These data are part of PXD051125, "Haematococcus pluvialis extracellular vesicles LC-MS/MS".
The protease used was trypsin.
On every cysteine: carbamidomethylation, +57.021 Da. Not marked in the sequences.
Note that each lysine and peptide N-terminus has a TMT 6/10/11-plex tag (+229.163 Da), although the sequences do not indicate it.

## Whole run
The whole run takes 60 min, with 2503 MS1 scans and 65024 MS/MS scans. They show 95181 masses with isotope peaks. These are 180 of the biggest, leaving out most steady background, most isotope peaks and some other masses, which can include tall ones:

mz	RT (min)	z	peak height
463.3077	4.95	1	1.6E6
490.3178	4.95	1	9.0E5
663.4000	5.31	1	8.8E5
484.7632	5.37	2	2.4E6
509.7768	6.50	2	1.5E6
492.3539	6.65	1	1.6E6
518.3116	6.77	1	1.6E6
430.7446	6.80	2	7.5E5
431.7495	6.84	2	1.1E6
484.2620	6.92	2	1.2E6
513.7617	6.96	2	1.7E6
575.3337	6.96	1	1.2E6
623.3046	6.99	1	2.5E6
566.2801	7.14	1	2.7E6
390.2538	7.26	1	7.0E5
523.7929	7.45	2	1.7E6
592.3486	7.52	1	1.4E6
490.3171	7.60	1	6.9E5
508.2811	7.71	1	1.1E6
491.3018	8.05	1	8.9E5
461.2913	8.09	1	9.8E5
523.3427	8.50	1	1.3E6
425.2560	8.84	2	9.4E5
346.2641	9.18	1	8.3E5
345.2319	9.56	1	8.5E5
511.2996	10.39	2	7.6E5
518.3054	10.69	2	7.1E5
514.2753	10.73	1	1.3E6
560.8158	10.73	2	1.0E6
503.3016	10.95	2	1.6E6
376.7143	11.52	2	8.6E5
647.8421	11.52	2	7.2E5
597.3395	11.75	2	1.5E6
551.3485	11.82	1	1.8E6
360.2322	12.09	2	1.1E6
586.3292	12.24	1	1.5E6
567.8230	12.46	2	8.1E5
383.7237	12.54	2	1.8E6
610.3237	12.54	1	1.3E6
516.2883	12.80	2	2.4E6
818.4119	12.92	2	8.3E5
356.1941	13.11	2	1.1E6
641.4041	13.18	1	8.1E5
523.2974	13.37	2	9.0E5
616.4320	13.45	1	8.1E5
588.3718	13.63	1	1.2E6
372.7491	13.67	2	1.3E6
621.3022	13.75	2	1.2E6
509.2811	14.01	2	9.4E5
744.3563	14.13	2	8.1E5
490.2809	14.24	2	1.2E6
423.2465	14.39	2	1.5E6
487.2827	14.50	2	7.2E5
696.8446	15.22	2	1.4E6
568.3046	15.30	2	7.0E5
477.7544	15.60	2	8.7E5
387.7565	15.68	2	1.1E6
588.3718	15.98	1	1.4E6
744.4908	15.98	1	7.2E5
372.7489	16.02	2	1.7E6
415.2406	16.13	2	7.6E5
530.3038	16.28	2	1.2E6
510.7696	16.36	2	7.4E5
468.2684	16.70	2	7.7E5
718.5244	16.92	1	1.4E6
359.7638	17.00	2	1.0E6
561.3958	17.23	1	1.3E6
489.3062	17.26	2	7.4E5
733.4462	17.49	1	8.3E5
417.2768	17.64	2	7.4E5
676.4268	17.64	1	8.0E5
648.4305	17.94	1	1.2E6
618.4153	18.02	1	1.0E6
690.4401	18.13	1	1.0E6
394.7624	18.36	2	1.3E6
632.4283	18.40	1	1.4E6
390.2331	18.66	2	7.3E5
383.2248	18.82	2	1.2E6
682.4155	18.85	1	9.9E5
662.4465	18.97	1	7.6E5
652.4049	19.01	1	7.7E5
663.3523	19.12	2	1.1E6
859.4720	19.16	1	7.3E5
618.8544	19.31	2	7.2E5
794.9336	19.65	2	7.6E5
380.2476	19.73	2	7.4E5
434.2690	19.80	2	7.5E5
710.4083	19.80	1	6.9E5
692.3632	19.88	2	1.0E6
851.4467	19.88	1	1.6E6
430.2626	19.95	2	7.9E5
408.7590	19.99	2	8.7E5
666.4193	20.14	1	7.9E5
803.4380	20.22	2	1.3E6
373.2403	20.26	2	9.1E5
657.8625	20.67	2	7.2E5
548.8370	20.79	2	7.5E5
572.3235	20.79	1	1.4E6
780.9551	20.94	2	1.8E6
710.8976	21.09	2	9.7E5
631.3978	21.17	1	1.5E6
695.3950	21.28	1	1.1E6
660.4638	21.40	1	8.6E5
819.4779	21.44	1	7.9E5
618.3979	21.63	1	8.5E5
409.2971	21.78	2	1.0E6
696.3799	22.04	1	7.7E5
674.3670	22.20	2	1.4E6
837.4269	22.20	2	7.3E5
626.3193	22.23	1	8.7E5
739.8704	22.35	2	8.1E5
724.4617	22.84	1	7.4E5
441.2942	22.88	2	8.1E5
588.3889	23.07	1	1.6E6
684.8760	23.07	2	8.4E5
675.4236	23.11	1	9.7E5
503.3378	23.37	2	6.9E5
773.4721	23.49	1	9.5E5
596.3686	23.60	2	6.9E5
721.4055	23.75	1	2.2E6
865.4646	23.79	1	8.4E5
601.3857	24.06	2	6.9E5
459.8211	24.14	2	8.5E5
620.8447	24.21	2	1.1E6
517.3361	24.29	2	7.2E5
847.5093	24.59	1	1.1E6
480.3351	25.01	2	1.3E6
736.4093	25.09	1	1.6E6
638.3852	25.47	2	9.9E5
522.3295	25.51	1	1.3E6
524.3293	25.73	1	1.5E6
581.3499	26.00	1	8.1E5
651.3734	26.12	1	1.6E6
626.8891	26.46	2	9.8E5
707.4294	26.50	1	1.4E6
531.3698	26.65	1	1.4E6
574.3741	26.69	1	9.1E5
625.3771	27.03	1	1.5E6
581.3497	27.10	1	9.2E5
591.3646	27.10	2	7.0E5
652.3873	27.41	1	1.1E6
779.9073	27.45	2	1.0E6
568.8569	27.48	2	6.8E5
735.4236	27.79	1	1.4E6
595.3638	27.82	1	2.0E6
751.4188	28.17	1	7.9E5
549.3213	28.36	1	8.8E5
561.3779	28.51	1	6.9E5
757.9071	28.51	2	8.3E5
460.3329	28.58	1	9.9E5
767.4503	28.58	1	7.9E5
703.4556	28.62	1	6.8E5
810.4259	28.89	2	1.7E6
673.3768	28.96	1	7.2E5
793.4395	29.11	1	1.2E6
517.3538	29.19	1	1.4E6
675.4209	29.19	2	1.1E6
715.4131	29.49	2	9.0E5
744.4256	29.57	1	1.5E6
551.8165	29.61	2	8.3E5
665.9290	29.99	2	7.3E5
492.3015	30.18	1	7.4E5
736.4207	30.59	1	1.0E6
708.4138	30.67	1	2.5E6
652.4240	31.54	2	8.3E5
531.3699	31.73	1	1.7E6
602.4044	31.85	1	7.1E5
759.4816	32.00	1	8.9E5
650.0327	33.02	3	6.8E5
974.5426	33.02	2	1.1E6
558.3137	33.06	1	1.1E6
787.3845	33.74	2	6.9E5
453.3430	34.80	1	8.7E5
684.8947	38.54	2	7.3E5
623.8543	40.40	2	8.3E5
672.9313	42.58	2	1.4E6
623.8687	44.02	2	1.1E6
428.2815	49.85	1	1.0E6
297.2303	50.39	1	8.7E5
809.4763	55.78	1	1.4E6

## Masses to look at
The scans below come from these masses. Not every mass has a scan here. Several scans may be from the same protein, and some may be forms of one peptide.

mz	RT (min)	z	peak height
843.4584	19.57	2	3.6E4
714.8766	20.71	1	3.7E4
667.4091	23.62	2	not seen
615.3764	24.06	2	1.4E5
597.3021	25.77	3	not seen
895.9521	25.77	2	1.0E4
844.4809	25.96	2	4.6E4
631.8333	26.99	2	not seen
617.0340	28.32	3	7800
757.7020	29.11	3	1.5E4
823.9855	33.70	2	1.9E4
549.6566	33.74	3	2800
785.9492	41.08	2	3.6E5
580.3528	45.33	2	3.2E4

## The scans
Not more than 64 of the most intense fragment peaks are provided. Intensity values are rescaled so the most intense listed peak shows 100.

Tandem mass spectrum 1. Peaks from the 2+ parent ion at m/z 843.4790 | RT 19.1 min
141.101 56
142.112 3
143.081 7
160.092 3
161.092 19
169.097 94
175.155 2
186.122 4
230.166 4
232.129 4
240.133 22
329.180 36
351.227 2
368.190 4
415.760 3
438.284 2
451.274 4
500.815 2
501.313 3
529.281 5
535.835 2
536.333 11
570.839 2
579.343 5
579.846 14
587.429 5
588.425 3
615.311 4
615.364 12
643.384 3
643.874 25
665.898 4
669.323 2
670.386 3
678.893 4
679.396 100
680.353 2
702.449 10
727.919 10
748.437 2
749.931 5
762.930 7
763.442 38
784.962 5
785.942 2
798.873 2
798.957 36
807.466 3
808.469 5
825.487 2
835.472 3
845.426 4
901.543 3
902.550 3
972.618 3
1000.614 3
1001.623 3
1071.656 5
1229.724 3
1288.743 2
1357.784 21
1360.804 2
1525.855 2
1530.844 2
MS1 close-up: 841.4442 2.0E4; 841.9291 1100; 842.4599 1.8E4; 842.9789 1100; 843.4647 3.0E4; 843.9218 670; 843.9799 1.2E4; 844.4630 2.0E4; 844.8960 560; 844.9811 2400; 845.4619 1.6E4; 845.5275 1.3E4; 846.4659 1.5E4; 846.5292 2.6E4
Possible peptides: {"KDQAVASAGAPAAA": "99%"}
Matched peaks: 141.101: int(AP-CO) | 143.081: y2-H2O | 161.092: y2 | 169.097: int(AP) | 232.129: y3 | 240.133: int(APA) | 329.180: y4 | 570.839: b7-H2O^2+ | 579.846: b7^2+ | 587.429: b1 | 615.311: y8 | 615.364: b8^2+ | 643.874: b9^2+ | 670.386: b10-H2O^2+ | 679.396: b10^2+ | 702.449: b2 | 727.919: b11^2+ | 763.442: b12^2+ | 798.957: b13^2+ | 901.543: b4 | 902.550: b4 isotope | 972.618: a5 | 1000.614: b5 | 1001.623: b5 isotope | 1071.656: b6 | 1229.724: b8 | 1357.784: b10 | 1525.855: b12

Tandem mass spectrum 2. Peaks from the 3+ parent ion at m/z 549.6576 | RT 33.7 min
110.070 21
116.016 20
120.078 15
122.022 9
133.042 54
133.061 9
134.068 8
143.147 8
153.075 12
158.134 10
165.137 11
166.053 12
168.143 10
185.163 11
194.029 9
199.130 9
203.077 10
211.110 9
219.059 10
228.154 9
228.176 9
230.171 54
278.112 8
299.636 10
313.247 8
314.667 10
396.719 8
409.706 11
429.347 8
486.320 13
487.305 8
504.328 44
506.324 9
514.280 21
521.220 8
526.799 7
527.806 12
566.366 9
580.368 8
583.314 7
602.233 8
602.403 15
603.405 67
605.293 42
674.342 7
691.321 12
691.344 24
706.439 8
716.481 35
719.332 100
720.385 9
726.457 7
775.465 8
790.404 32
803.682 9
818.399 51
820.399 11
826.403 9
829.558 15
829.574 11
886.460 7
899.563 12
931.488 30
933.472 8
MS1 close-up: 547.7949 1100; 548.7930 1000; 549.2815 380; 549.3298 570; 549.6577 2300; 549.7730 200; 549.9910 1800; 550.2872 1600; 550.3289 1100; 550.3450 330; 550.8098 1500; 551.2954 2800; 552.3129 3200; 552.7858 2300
Possible peptides: {"ASGCNVLLVQK": "99%"}
Matched peaks: 133.042: imm. C(cam) | 230.171: whole tag | 486.320: y2-H2O | 487.305: y2-NH3 | 504.328: y2 | 603.405: y3 | 605.293: b4 | 691.344: a5 | 716.481: y4 | 719.332: b5 | 790.404: a6 | 818.399: b6 | 829.574: y5 | 931.488: b7

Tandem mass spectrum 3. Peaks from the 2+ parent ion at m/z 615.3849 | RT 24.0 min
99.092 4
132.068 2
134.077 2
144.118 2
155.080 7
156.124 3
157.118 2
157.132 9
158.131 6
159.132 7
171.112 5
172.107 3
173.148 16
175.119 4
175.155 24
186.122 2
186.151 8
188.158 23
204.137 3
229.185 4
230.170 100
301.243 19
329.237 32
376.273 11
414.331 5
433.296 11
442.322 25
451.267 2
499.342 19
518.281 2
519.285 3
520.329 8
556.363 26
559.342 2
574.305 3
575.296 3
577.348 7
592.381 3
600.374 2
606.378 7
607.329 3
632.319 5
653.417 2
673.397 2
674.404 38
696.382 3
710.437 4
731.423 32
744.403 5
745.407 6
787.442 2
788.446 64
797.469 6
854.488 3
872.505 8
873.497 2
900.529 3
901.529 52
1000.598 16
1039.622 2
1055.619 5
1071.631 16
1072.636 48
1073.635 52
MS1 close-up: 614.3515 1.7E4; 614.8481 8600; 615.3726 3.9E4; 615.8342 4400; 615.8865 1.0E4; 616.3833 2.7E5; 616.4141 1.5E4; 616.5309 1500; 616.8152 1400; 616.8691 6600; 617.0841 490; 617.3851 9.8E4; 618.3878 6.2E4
Possible peptides: {"VLGGPGSGK": "99%"}
Matched peaks: 155.080: int(GP) | 171.112: int(LG) | 230.170: whole tag | 301.243: a1 | 329.237: b1 | 376.273: y1 | 414.331: a2 | 433.296: y2 | 442.322: b2 | 451.267: y8^2+ | 499.342: b3 | 520.329: y3 | 556.363: b4 | 559.342: y4-H2O | 577.348: y4 | 606.378: precursor-H2O^2+ | 653.417: b5 | 674.404: y5 | 710.437: b6 | 731.423: y6 | 788.446: y7 | 797.469: b7 | 854.488: b8 | 901.529: y8

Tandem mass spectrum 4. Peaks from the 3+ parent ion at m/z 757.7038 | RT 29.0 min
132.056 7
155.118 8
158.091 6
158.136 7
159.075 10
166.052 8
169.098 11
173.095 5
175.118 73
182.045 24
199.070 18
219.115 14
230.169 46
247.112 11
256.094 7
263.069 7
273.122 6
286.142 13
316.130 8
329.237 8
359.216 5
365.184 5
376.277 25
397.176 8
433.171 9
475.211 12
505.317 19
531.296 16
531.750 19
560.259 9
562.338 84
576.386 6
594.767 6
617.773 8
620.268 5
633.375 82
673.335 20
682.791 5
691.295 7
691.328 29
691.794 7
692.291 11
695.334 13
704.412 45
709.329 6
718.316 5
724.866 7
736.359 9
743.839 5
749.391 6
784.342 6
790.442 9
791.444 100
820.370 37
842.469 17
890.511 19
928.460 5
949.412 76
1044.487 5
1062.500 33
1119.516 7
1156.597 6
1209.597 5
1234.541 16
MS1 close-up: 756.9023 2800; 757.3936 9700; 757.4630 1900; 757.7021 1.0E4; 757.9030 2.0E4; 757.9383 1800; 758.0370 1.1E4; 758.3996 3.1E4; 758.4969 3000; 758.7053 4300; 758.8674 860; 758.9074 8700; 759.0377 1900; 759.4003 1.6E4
Possible peptides: {"VSDCEELGDM[Oxidation]VSAAGEK": "99%"}
Matched peaks: 159.075: int(SA) | 219.115: int(M[Oxidation]V-CO) | 230.169: whole tag | 247.112: int(M[Oxidation]V) | 263.069: int(DM[Oxidation]) | 286.142: int(LGD) | 329.237: b1 | 376.277: y1 | 433.171: int(LGDM[Oxidation]) | 505.317: y2 | 531.296: b3 | 562.338: y3 | 633.375: y4 | 691.328: b4 | 704.412: y5 | 791.444: y6 | 820.370: b5 | 890.511: y7 | 949.412: b6 | 1044.487: b7-H2O | 1062.500: b7 | 1119.516: b8 | 1209.597: y10 | 1234.541: b9
Probable second peptide in the scan: ENAEPSALLADR [z=2] - 175.118: y1 | 673.335: b4 | 842.469: y8 | 928.460: b7 | 1156.597: y11

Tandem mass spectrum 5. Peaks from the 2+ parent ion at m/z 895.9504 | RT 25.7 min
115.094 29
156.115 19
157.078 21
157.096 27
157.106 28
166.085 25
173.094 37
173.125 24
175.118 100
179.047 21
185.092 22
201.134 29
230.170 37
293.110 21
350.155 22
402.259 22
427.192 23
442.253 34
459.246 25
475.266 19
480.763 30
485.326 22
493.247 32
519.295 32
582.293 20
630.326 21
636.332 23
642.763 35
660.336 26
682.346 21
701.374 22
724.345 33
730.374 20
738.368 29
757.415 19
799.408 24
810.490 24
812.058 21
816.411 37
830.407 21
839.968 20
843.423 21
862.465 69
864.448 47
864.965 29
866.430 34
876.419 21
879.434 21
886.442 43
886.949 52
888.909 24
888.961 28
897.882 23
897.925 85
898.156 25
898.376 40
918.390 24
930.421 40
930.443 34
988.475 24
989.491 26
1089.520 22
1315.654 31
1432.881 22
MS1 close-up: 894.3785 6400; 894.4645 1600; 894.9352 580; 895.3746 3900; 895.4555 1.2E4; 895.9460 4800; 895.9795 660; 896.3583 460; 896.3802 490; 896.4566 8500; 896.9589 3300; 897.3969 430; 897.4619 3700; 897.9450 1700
Possible peptides: {"EAAETAAESPQGMLR isolated at M+1": "35%"}
Matched peaks: 157.106: y1-H2O | 175.118: y1 | 230.170: whole tag | 630.326: b4 | 701.374: y6 | 886.442: precursor-H2O^2+ | 886.949: precursor-H2O^2+ isotope | 988.475: y9 | 1089.520: b9

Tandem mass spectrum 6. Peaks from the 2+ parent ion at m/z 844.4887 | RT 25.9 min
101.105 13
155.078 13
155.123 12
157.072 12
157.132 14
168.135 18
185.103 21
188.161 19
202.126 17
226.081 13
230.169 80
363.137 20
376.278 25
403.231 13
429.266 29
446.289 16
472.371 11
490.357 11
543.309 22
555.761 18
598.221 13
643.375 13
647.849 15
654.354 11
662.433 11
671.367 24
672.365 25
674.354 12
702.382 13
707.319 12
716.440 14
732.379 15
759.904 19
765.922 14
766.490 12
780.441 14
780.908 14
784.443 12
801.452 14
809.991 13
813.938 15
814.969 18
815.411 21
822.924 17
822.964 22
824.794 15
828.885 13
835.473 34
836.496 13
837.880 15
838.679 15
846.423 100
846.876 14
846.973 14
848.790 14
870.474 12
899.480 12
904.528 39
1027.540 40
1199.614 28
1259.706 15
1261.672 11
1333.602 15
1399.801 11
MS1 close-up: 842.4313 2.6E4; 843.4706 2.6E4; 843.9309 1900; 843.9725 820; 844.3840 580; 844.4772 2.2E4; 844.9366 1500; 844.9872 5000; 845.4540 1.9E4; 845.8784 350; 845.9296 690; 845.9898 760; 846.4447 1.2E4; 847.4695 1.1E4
Possible peptides: {"AQNQLNEATLK": "99%"}
Matched peaks: 230.169: whole tag | 376.278: y1 | 429.266: b2 | 543.309: b3 | 643.375: a4 | 654.354: b4-NH3 | 671.367: b4 | 784.443: b5 | 835.473: precursor-H2O^2+ | 904.528: y6 | 1027.540: b7 | 1199.614: b9 | 1259.706: y9

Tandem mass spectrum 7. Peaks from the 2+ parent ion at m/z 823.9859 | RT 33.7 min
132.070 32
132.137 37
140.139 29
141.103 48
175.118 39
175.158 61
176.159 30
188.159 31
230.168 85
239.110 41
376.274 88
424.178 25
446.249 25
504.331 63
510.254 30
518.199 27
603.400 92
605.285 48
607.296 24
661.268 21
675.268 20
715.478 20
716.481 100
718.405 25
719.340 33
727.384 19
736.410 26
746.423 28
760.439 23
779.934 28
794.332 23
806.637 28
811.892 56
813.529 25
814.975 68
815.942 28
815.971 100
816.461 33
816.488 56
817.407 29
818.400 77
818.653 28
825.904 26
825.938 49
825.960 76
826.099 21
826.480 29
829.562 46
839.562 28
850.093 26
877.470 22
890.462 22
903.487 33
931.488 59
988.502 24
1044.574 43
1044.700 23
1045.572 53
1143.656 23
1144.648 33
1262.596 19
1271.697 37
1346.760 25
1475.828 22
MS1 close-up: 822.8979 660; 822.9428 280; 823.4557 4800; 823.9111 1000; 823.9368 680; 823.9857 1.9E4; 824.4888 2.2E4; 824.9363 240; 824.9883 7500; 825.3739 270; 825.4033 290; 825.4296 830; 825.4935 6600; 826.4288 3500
The same neutral mass as scan 2, at another charge and at about the same time. Recurring here: scan 2's b4, b5, b6, b7, y2, y3, y4 and y5.
Possible peptides: {"ASGCNVLLVQK": "99%"}
Matched peaks: 230.168: whole tag | 376.274: y1 | 504.331: y2 | 603.400: y3 | 605.285: b4 | 716.481: y4 | 719.340: b5 | 814.975: precursor-H2O^2+ | 818.400: b6 | 829.562: y5 | 903.487: a7 | 931.488: b7 | 1044.574: b8 | 1045.572: b8 isotope | 1143.656: b9 | 1271.697: b10 | 1346.760: y10

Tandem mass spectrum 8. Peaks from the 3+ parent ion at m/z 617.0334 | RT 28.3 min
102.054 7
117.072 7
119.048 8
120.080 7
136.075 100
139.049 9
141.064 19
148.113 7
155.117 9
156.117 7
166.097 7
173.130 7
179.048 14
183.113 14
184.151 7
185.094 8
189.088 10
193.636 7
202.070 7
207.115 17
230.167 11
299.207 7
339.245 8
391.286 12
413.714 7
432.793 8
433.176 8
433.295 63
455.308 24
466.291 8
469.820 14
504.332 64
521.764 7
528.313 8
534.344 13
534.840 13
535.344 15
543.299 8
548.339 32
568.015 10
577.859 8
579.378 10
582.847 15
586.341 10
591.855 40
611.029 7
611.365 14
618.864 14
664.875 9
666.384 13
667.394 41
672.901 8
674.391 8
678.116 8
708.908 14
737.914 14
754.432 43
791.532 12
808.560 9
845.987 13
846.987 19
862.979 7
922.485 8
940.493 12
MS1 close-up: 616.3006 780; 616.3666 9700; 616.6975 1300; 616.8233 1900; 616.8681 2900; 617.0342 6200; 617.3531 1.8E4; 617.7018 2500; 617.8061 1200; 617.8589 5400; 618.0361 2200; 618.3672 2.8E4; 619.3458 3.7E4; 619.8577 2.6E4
Possible peptides: {"RPLIVTGESYAGK": "99%"}
Matched peaks: 102.054: imm. E | 136.075: imm. Y | 193.636: b1^2+ | 433.295: y2 | 455.308: b6^2+ | 466.291: b2-NH3 | 504.332: y3 | 548.339: b8^2+ | 579.378: b3-NH3 | 582.847: b9-H2O^2+ | 591.855: b9^2+ | 611.029: precursor-H2O^3+ | 611.365: precursor-NH3^3+ | 664.875: b10-NH3^2+ | 667.394: y4 | 708.908: b11^2+ | 754.432: y5 | 791.532: b5-NH3 | 808.560: b5 | 922.485: y7-H2O | 940.493: y7

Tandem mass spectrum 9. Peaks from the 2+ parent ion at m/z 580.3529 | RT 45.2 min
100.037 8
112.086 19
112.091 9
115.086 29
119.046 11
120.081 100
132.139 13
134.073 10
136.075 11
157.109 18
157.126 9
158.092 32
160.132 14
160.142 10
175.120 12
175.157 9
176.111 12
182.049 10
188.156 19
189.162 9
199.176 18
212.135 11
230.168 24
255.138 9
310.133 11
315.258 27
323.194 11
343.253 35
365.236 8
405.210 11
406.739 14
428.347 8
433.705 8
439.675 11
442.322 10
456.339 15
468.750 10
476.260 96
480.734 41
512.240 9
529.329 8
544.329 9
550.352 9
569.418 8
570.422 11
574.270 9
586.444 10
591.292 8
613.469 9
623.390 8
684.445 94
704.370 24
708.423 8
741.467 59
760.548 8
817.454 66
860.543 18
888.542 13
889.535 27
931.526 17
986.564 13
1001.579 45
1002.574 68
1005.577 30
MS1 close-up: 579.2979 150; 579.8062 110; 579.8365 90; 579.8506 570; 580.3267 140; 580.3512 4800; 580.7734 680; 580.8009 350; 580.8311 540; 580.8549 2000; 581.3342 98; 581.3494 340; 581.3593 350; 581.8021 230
Possible peptides: {"ILIDGFPR": "50%", "IIIDGFPR": "50%"}
The I/L forms fit the peaks equally well.
Matched peaks for the first candidate: 112.086: imm. R-NH3 | 120.081: imm. F | 157.109: y1-H2O | 158.092: y1-NH3 | 175.120: y1 | 230.168: whole tag | 315.258: a1 | 343.253: b1 | 428.347: a2 | 456.339: b2 | 476.260: y4 | 569.418: b3 | 574.270: y5-NH3 | 591.292: y5 | 684.445: b4 | 704.370: y6 | 741.467: b5 | 817.454: y7 | 860.543: a6 | 888.542: b6

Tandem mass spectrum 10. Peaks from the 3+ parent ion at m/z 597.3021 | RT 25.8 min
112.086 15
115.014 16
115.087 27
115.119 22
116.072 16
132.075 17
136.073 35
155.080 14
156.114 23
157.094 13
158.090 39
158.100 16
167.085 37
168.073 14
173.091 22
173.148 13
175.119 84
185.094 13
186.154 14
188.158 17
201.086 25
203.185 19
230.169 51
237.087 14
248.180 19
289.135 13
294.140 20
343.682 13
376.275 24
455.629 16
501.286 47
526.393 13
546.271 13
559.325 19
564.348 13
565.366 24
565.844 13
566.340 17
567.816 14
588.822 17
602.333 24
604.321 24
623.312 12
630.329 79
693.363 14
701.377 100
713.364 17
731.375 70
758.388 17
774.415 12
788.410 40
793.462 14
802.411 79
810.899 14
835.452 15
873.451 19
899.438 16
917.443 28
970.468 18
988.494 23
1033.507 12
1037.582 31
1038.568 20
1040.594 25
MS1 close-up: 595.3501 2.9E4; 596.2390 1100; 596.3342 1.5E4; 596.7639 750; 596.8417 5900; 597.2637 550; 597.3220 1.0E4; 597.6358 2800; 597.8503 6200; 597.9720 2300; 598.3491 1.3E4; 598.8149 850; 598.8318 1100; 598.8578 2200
Possible peptides: {"EAAETAAESPQGMLR": "99%"}
Matched peaks: 112.086: imm. R-NH3 | 155.080: int(TA-H2O) | 158.090: y1-NH3 | 173.091: int(TA) | 175.119: y1 | 201.086: int(AE) | 230.169: whole tag | 501.286: b3 | 602.333: a4 | 604.321: y5 | 630.329: b4 | 701.377: y6 | 713.364: b5-H2O | 731.375: b5 | 774.415: a6 | 788.410: y7 | 802.411: b6 | 873.451: b7 | 899.438: y8-H2O | 917.443: y8 | 970.468: y9-H2O | 988.494: y9

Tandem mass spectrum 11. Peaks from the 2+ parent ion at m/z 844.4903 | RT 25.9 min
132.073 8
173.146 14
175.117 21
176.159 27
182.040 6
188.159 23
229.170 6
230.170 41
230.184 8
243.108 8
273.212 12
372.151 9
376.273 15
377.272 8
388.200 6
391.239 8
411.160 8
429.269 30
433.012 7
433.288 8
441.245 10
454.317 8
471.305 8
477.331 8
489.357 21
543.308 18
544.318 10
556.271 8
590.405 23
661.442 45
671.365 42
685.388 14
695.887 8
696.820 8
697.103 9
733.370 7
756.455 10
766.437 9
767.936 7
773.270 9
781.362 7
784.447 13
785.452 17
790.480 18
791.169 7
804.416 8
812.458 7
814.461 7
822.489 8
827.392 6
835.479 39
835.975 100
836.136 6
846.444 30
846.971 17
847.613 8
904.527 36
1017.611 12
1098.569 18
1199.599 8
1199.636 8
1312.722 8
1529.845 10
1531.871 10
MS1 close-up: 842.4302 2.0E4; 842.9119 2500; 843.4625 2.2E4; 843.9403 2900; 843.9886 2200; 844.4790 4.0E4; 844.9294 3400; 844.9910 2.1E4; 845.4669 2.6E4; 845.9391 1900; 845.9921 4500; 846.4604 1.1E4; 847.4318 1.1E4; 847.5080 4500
The same precursor as scan 6 and at about the same time. Shared peaks include scan 6's b2, b3, b4, b5, y1 and y6.
Possible peptides: {"AQNQLNEATLK": "99%"}
Matched peaks: 230.170: whole tag | 243.108: int(QN) | 273.212: a1 | 376.273: y1 | 429.269: b2 | 489.357: y2 | 543.308: b3 | 590.405: y3 | 661.442: y4 | 671.365: b4 | 685.388: y10-H2O^2+ | 756.455: a5 | 766.437: b5-H2O | 784.447: b5 | 790.480: y5 | 835.479: precursor-H2O^2+ | 835.975: precursor-NH3^2+ | 904.527: y6 | 1017.611: y7 | 1098.569: b8

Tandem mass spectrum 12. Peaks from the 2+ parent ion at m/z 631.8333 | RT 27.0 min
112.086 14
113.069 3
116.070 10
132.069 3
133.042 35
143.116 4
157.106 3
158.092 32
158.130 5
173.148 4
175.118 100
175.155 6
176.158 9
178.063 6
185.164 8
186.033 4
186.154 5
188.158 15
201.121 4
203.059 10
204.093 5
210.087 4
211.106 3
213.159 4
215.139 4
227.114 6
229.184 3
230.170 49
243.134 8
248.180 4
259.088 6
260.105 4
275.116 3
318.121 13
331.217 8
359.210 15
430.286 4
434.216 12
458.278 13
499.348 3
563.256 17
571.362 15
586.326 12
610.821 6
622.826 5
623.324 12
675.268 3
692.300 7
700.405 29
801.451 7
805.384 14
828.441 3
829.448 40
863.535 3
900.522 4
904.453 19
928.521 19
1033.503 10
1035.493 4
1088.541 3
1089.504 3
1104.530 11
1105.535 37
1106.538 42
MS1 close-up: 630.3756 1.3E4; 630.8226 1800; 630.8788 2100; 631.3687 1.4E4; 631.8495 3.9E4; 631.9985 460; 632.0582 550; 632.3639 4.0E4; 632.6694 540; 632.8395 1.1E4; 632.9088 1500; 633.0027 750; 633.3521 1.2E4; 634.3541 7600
Possible peptides: {"EVLEEVCR": "99%"}
Matched peaks: 112.086: imm. R-NH3 | 133.042: imm. C(cam) | 157.106: y1-H2O | 158.092: y1-NH3 | 175.118: y1 | 185.164: int(VL-CO) | 213.159: int(VL) | 215.139: int(LE-CO) | 230.170: whole tag | 243.134: int(LE) | 260.105: int(VC) | 318.121: y2-NH3 | 331.217: a1 | 359.210: b1 | 430.286: a2 | 434.216: y3 | 458.278: b2 | 563.256: y4 | 571.362: b3 | 622.826: precursor-H2O^2+ | 623.324: precursor-NH3^2+ | 675.268: y5-NH3 | 692.300: y5 | 700.405: b4 | 801.451: a5 | 805.384: y6 | 829.448: b5 | 900.522: a6 | 904.453: y7 | 928.521: b6 | 1088.541: b7

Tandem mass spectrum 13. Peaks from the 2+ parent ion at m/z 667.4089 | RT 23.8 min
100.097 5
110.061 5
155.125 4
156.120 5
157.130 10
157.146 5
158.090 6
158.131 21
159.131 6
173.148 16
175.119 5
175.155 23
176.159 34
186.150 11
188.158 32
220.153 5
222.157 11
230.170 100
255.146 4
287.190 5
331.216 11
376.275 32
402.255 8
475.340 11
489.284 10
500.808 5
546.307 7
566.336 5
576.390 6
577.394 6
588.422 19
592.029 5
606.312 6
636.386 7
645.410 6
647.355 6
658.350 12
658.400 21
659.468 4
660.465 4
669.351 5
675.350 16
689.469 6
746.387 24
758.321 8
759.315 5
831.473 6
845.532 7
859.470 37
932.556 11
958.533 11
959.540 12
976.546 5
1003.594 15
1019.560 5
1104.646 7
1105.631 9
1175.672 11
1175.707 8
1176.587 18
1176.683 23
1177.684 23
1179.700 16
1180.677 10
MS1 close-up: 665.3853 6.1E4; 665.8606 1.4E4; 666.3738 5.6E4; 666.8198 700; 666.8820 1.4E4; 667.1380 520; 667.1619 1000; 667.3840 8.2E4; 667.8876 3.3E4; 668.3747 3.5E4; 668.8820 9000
Possible peptides: {"TASGEALVK": "99%"}
Matched peaks: 230.170: whole tag | 331.216: b1 | 376.275: y1 | 402.255: b2 | 475.340: y2 | 489.284: b3 | 546.307: b4 | 588.422: y3 | 647.355: a5 | 658.400: precursor-H2O^2+ | 659.468: y4 | 675.350: b5 | 746.387: b6 | 831.473: a7 | 845.532: y6 | 859.470: b7 | 932.556: y7 | 958.533: b8 | 959.540: b8 isotope | 1003.594: y8

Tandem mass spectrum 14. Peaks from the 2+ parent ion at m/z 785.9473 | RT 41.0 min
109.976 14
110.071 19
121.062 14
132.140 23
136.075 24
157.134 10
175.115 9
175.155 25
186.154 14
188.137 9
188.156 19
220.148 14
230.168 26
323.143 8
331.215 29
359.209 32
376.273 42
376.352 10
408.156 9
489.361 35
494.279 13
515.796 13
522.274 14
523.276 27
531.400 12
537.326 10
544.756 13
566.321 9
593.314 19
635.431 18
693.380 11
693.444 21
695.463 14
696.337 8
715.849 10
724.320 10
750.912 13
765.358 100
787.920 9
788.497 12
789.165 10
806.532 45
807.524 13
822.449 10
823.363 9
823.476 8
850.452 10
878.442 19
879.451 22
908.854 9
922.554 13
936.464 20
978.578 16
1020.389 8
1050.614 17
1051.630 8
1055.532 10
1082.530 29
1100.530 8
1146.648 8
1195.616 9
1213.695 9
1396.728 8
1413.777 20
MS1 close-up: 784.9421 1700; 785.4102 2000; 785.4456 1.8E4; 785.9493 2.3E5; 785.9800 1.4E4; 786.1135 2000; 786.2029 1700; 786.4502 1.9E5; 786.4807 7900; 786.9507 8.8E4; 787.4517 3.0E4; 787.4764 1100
Possible peptides: no confident match

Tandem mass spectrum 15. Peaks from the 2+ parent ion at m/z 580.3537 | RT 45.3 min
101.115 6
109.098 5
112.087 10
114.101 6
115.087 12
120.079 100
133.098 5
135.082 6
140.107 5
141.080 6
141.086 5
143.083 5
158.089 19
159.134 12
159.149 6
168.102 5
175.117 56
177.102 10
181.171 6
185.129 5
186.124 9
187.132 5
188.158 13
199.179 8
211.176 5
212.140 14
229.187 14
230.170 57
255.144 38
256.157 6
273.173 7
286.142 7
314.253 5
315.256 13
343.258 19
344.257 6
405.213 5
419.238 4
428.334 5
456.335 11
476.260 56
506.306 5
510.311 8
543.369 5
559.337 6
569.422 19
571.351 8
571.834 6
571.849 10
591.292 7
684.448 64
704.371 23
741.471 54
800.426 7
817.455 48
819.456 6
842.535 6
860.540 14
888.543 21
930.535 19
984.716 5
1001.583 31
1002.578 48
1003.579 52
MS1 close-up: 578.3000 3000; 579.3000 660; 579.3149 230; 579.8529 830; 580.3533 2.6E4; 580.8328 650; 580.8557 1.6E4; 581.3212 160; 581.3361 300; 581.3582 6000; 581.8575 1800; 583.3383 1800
Possible peptides: {"ILIDGFPR": "50%", "IIIDGFPR": "50%"}
The I/L forms fit the peaks equally well.
Matched peaks for the first candidate: 112.087: imm. R-NH3 | 120.079: imm. F | 175.117: y1 | 230.170: whole tag | 255.144: y2-NH3 | 286.142: int(IDG) | 315.256: a1 | 343.258: b1 | 419.238: y3 | 456.335: b2 | 476.260: y4 | 569.422: b3 | 571.351: precursor-H2O^2+ | 571.849: precursor-NH3^2+ | 591.292: y5 | 684.448: b4 | 704.371: y6 | 741.471: b5 | 800.426: y7-NH3 | 817.455: y7 | 860.540: a6 | 888.543: b6

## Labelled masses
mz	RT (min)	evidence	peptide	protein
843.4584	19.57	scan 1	KDQAVASAGAPAAA	adenylate kinase (A0A699ZP07)
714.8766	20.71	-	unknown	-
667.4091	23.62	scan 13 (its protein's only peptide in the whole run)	TASGEALVK	DJ-1_PfpI domain-containing protein (A0A6A0AB42) (rests on one peptide)
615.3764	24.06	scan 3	VLGGPGSGK	adenylate kinase (A0A699ZP07)
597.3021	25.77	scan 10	EAAETAAESPQGMLR	Clathrin heavy chain-like (A0A699ZWN7)
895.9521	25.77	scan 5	EAAETAAESPQGMLR isolated at M+1 (only a guess)	Clathrin heavy chain-like (A0A699ZWN7), if the peptide is right
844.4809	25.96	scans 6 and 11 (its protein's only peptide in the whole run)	AQNQLNEATLK	Pre-mRNA-splicing factor SPF27 (A0A699YI66) (rests on one peptide)
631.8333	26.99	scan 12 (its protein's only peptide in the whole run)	EVLEEVCR	Acetyl-coenzyme A synthetase (A0A6A0AIQ7) (rests on one peptide)
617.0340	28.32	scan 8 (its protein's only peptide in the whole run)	RPLIVTGESYAGK	Carboxypeptidase (A0A699YQ29) (rests on one peptide)
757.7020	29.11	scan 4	VSDCEELGDM[Oxidation]VSAAGEK	Clathrin heavy chain-like (A0A699ZWN7)
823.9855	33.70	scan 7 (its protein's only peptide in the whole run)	ASGCNVLLVQK	T-complex protein 1 subunit delta (A0A699ZKX9) (rests on one peptide)
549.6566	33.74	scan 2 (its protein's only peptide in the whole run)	ASGCNVLLVQK	T-complex protein 1 subunit delta (A0A699ZKX9) (rests on one peptide)
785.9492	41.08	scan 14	unknown	-
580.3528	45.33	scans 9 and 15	ILIDGFPR (I or L uncertain)	a variant or close relative of adenylate kinase (A0A699ZP07)

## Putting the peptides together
- Scans 1, 3, 9 and 15: 3 peptides of adenylate kinase (HaLaN_17812, A0A699ZP07, Haematococcus lacustris) or of its close relatives.
- Scans 4 and 10: 2 peptides of Clathrin heavy chain-like (HaLaN_25104, A0A699ZWN7, Haematococcus lacustris). These scans cover residues 29-43 and 107-123 of its 139 residues. Scan 5 may belong here too.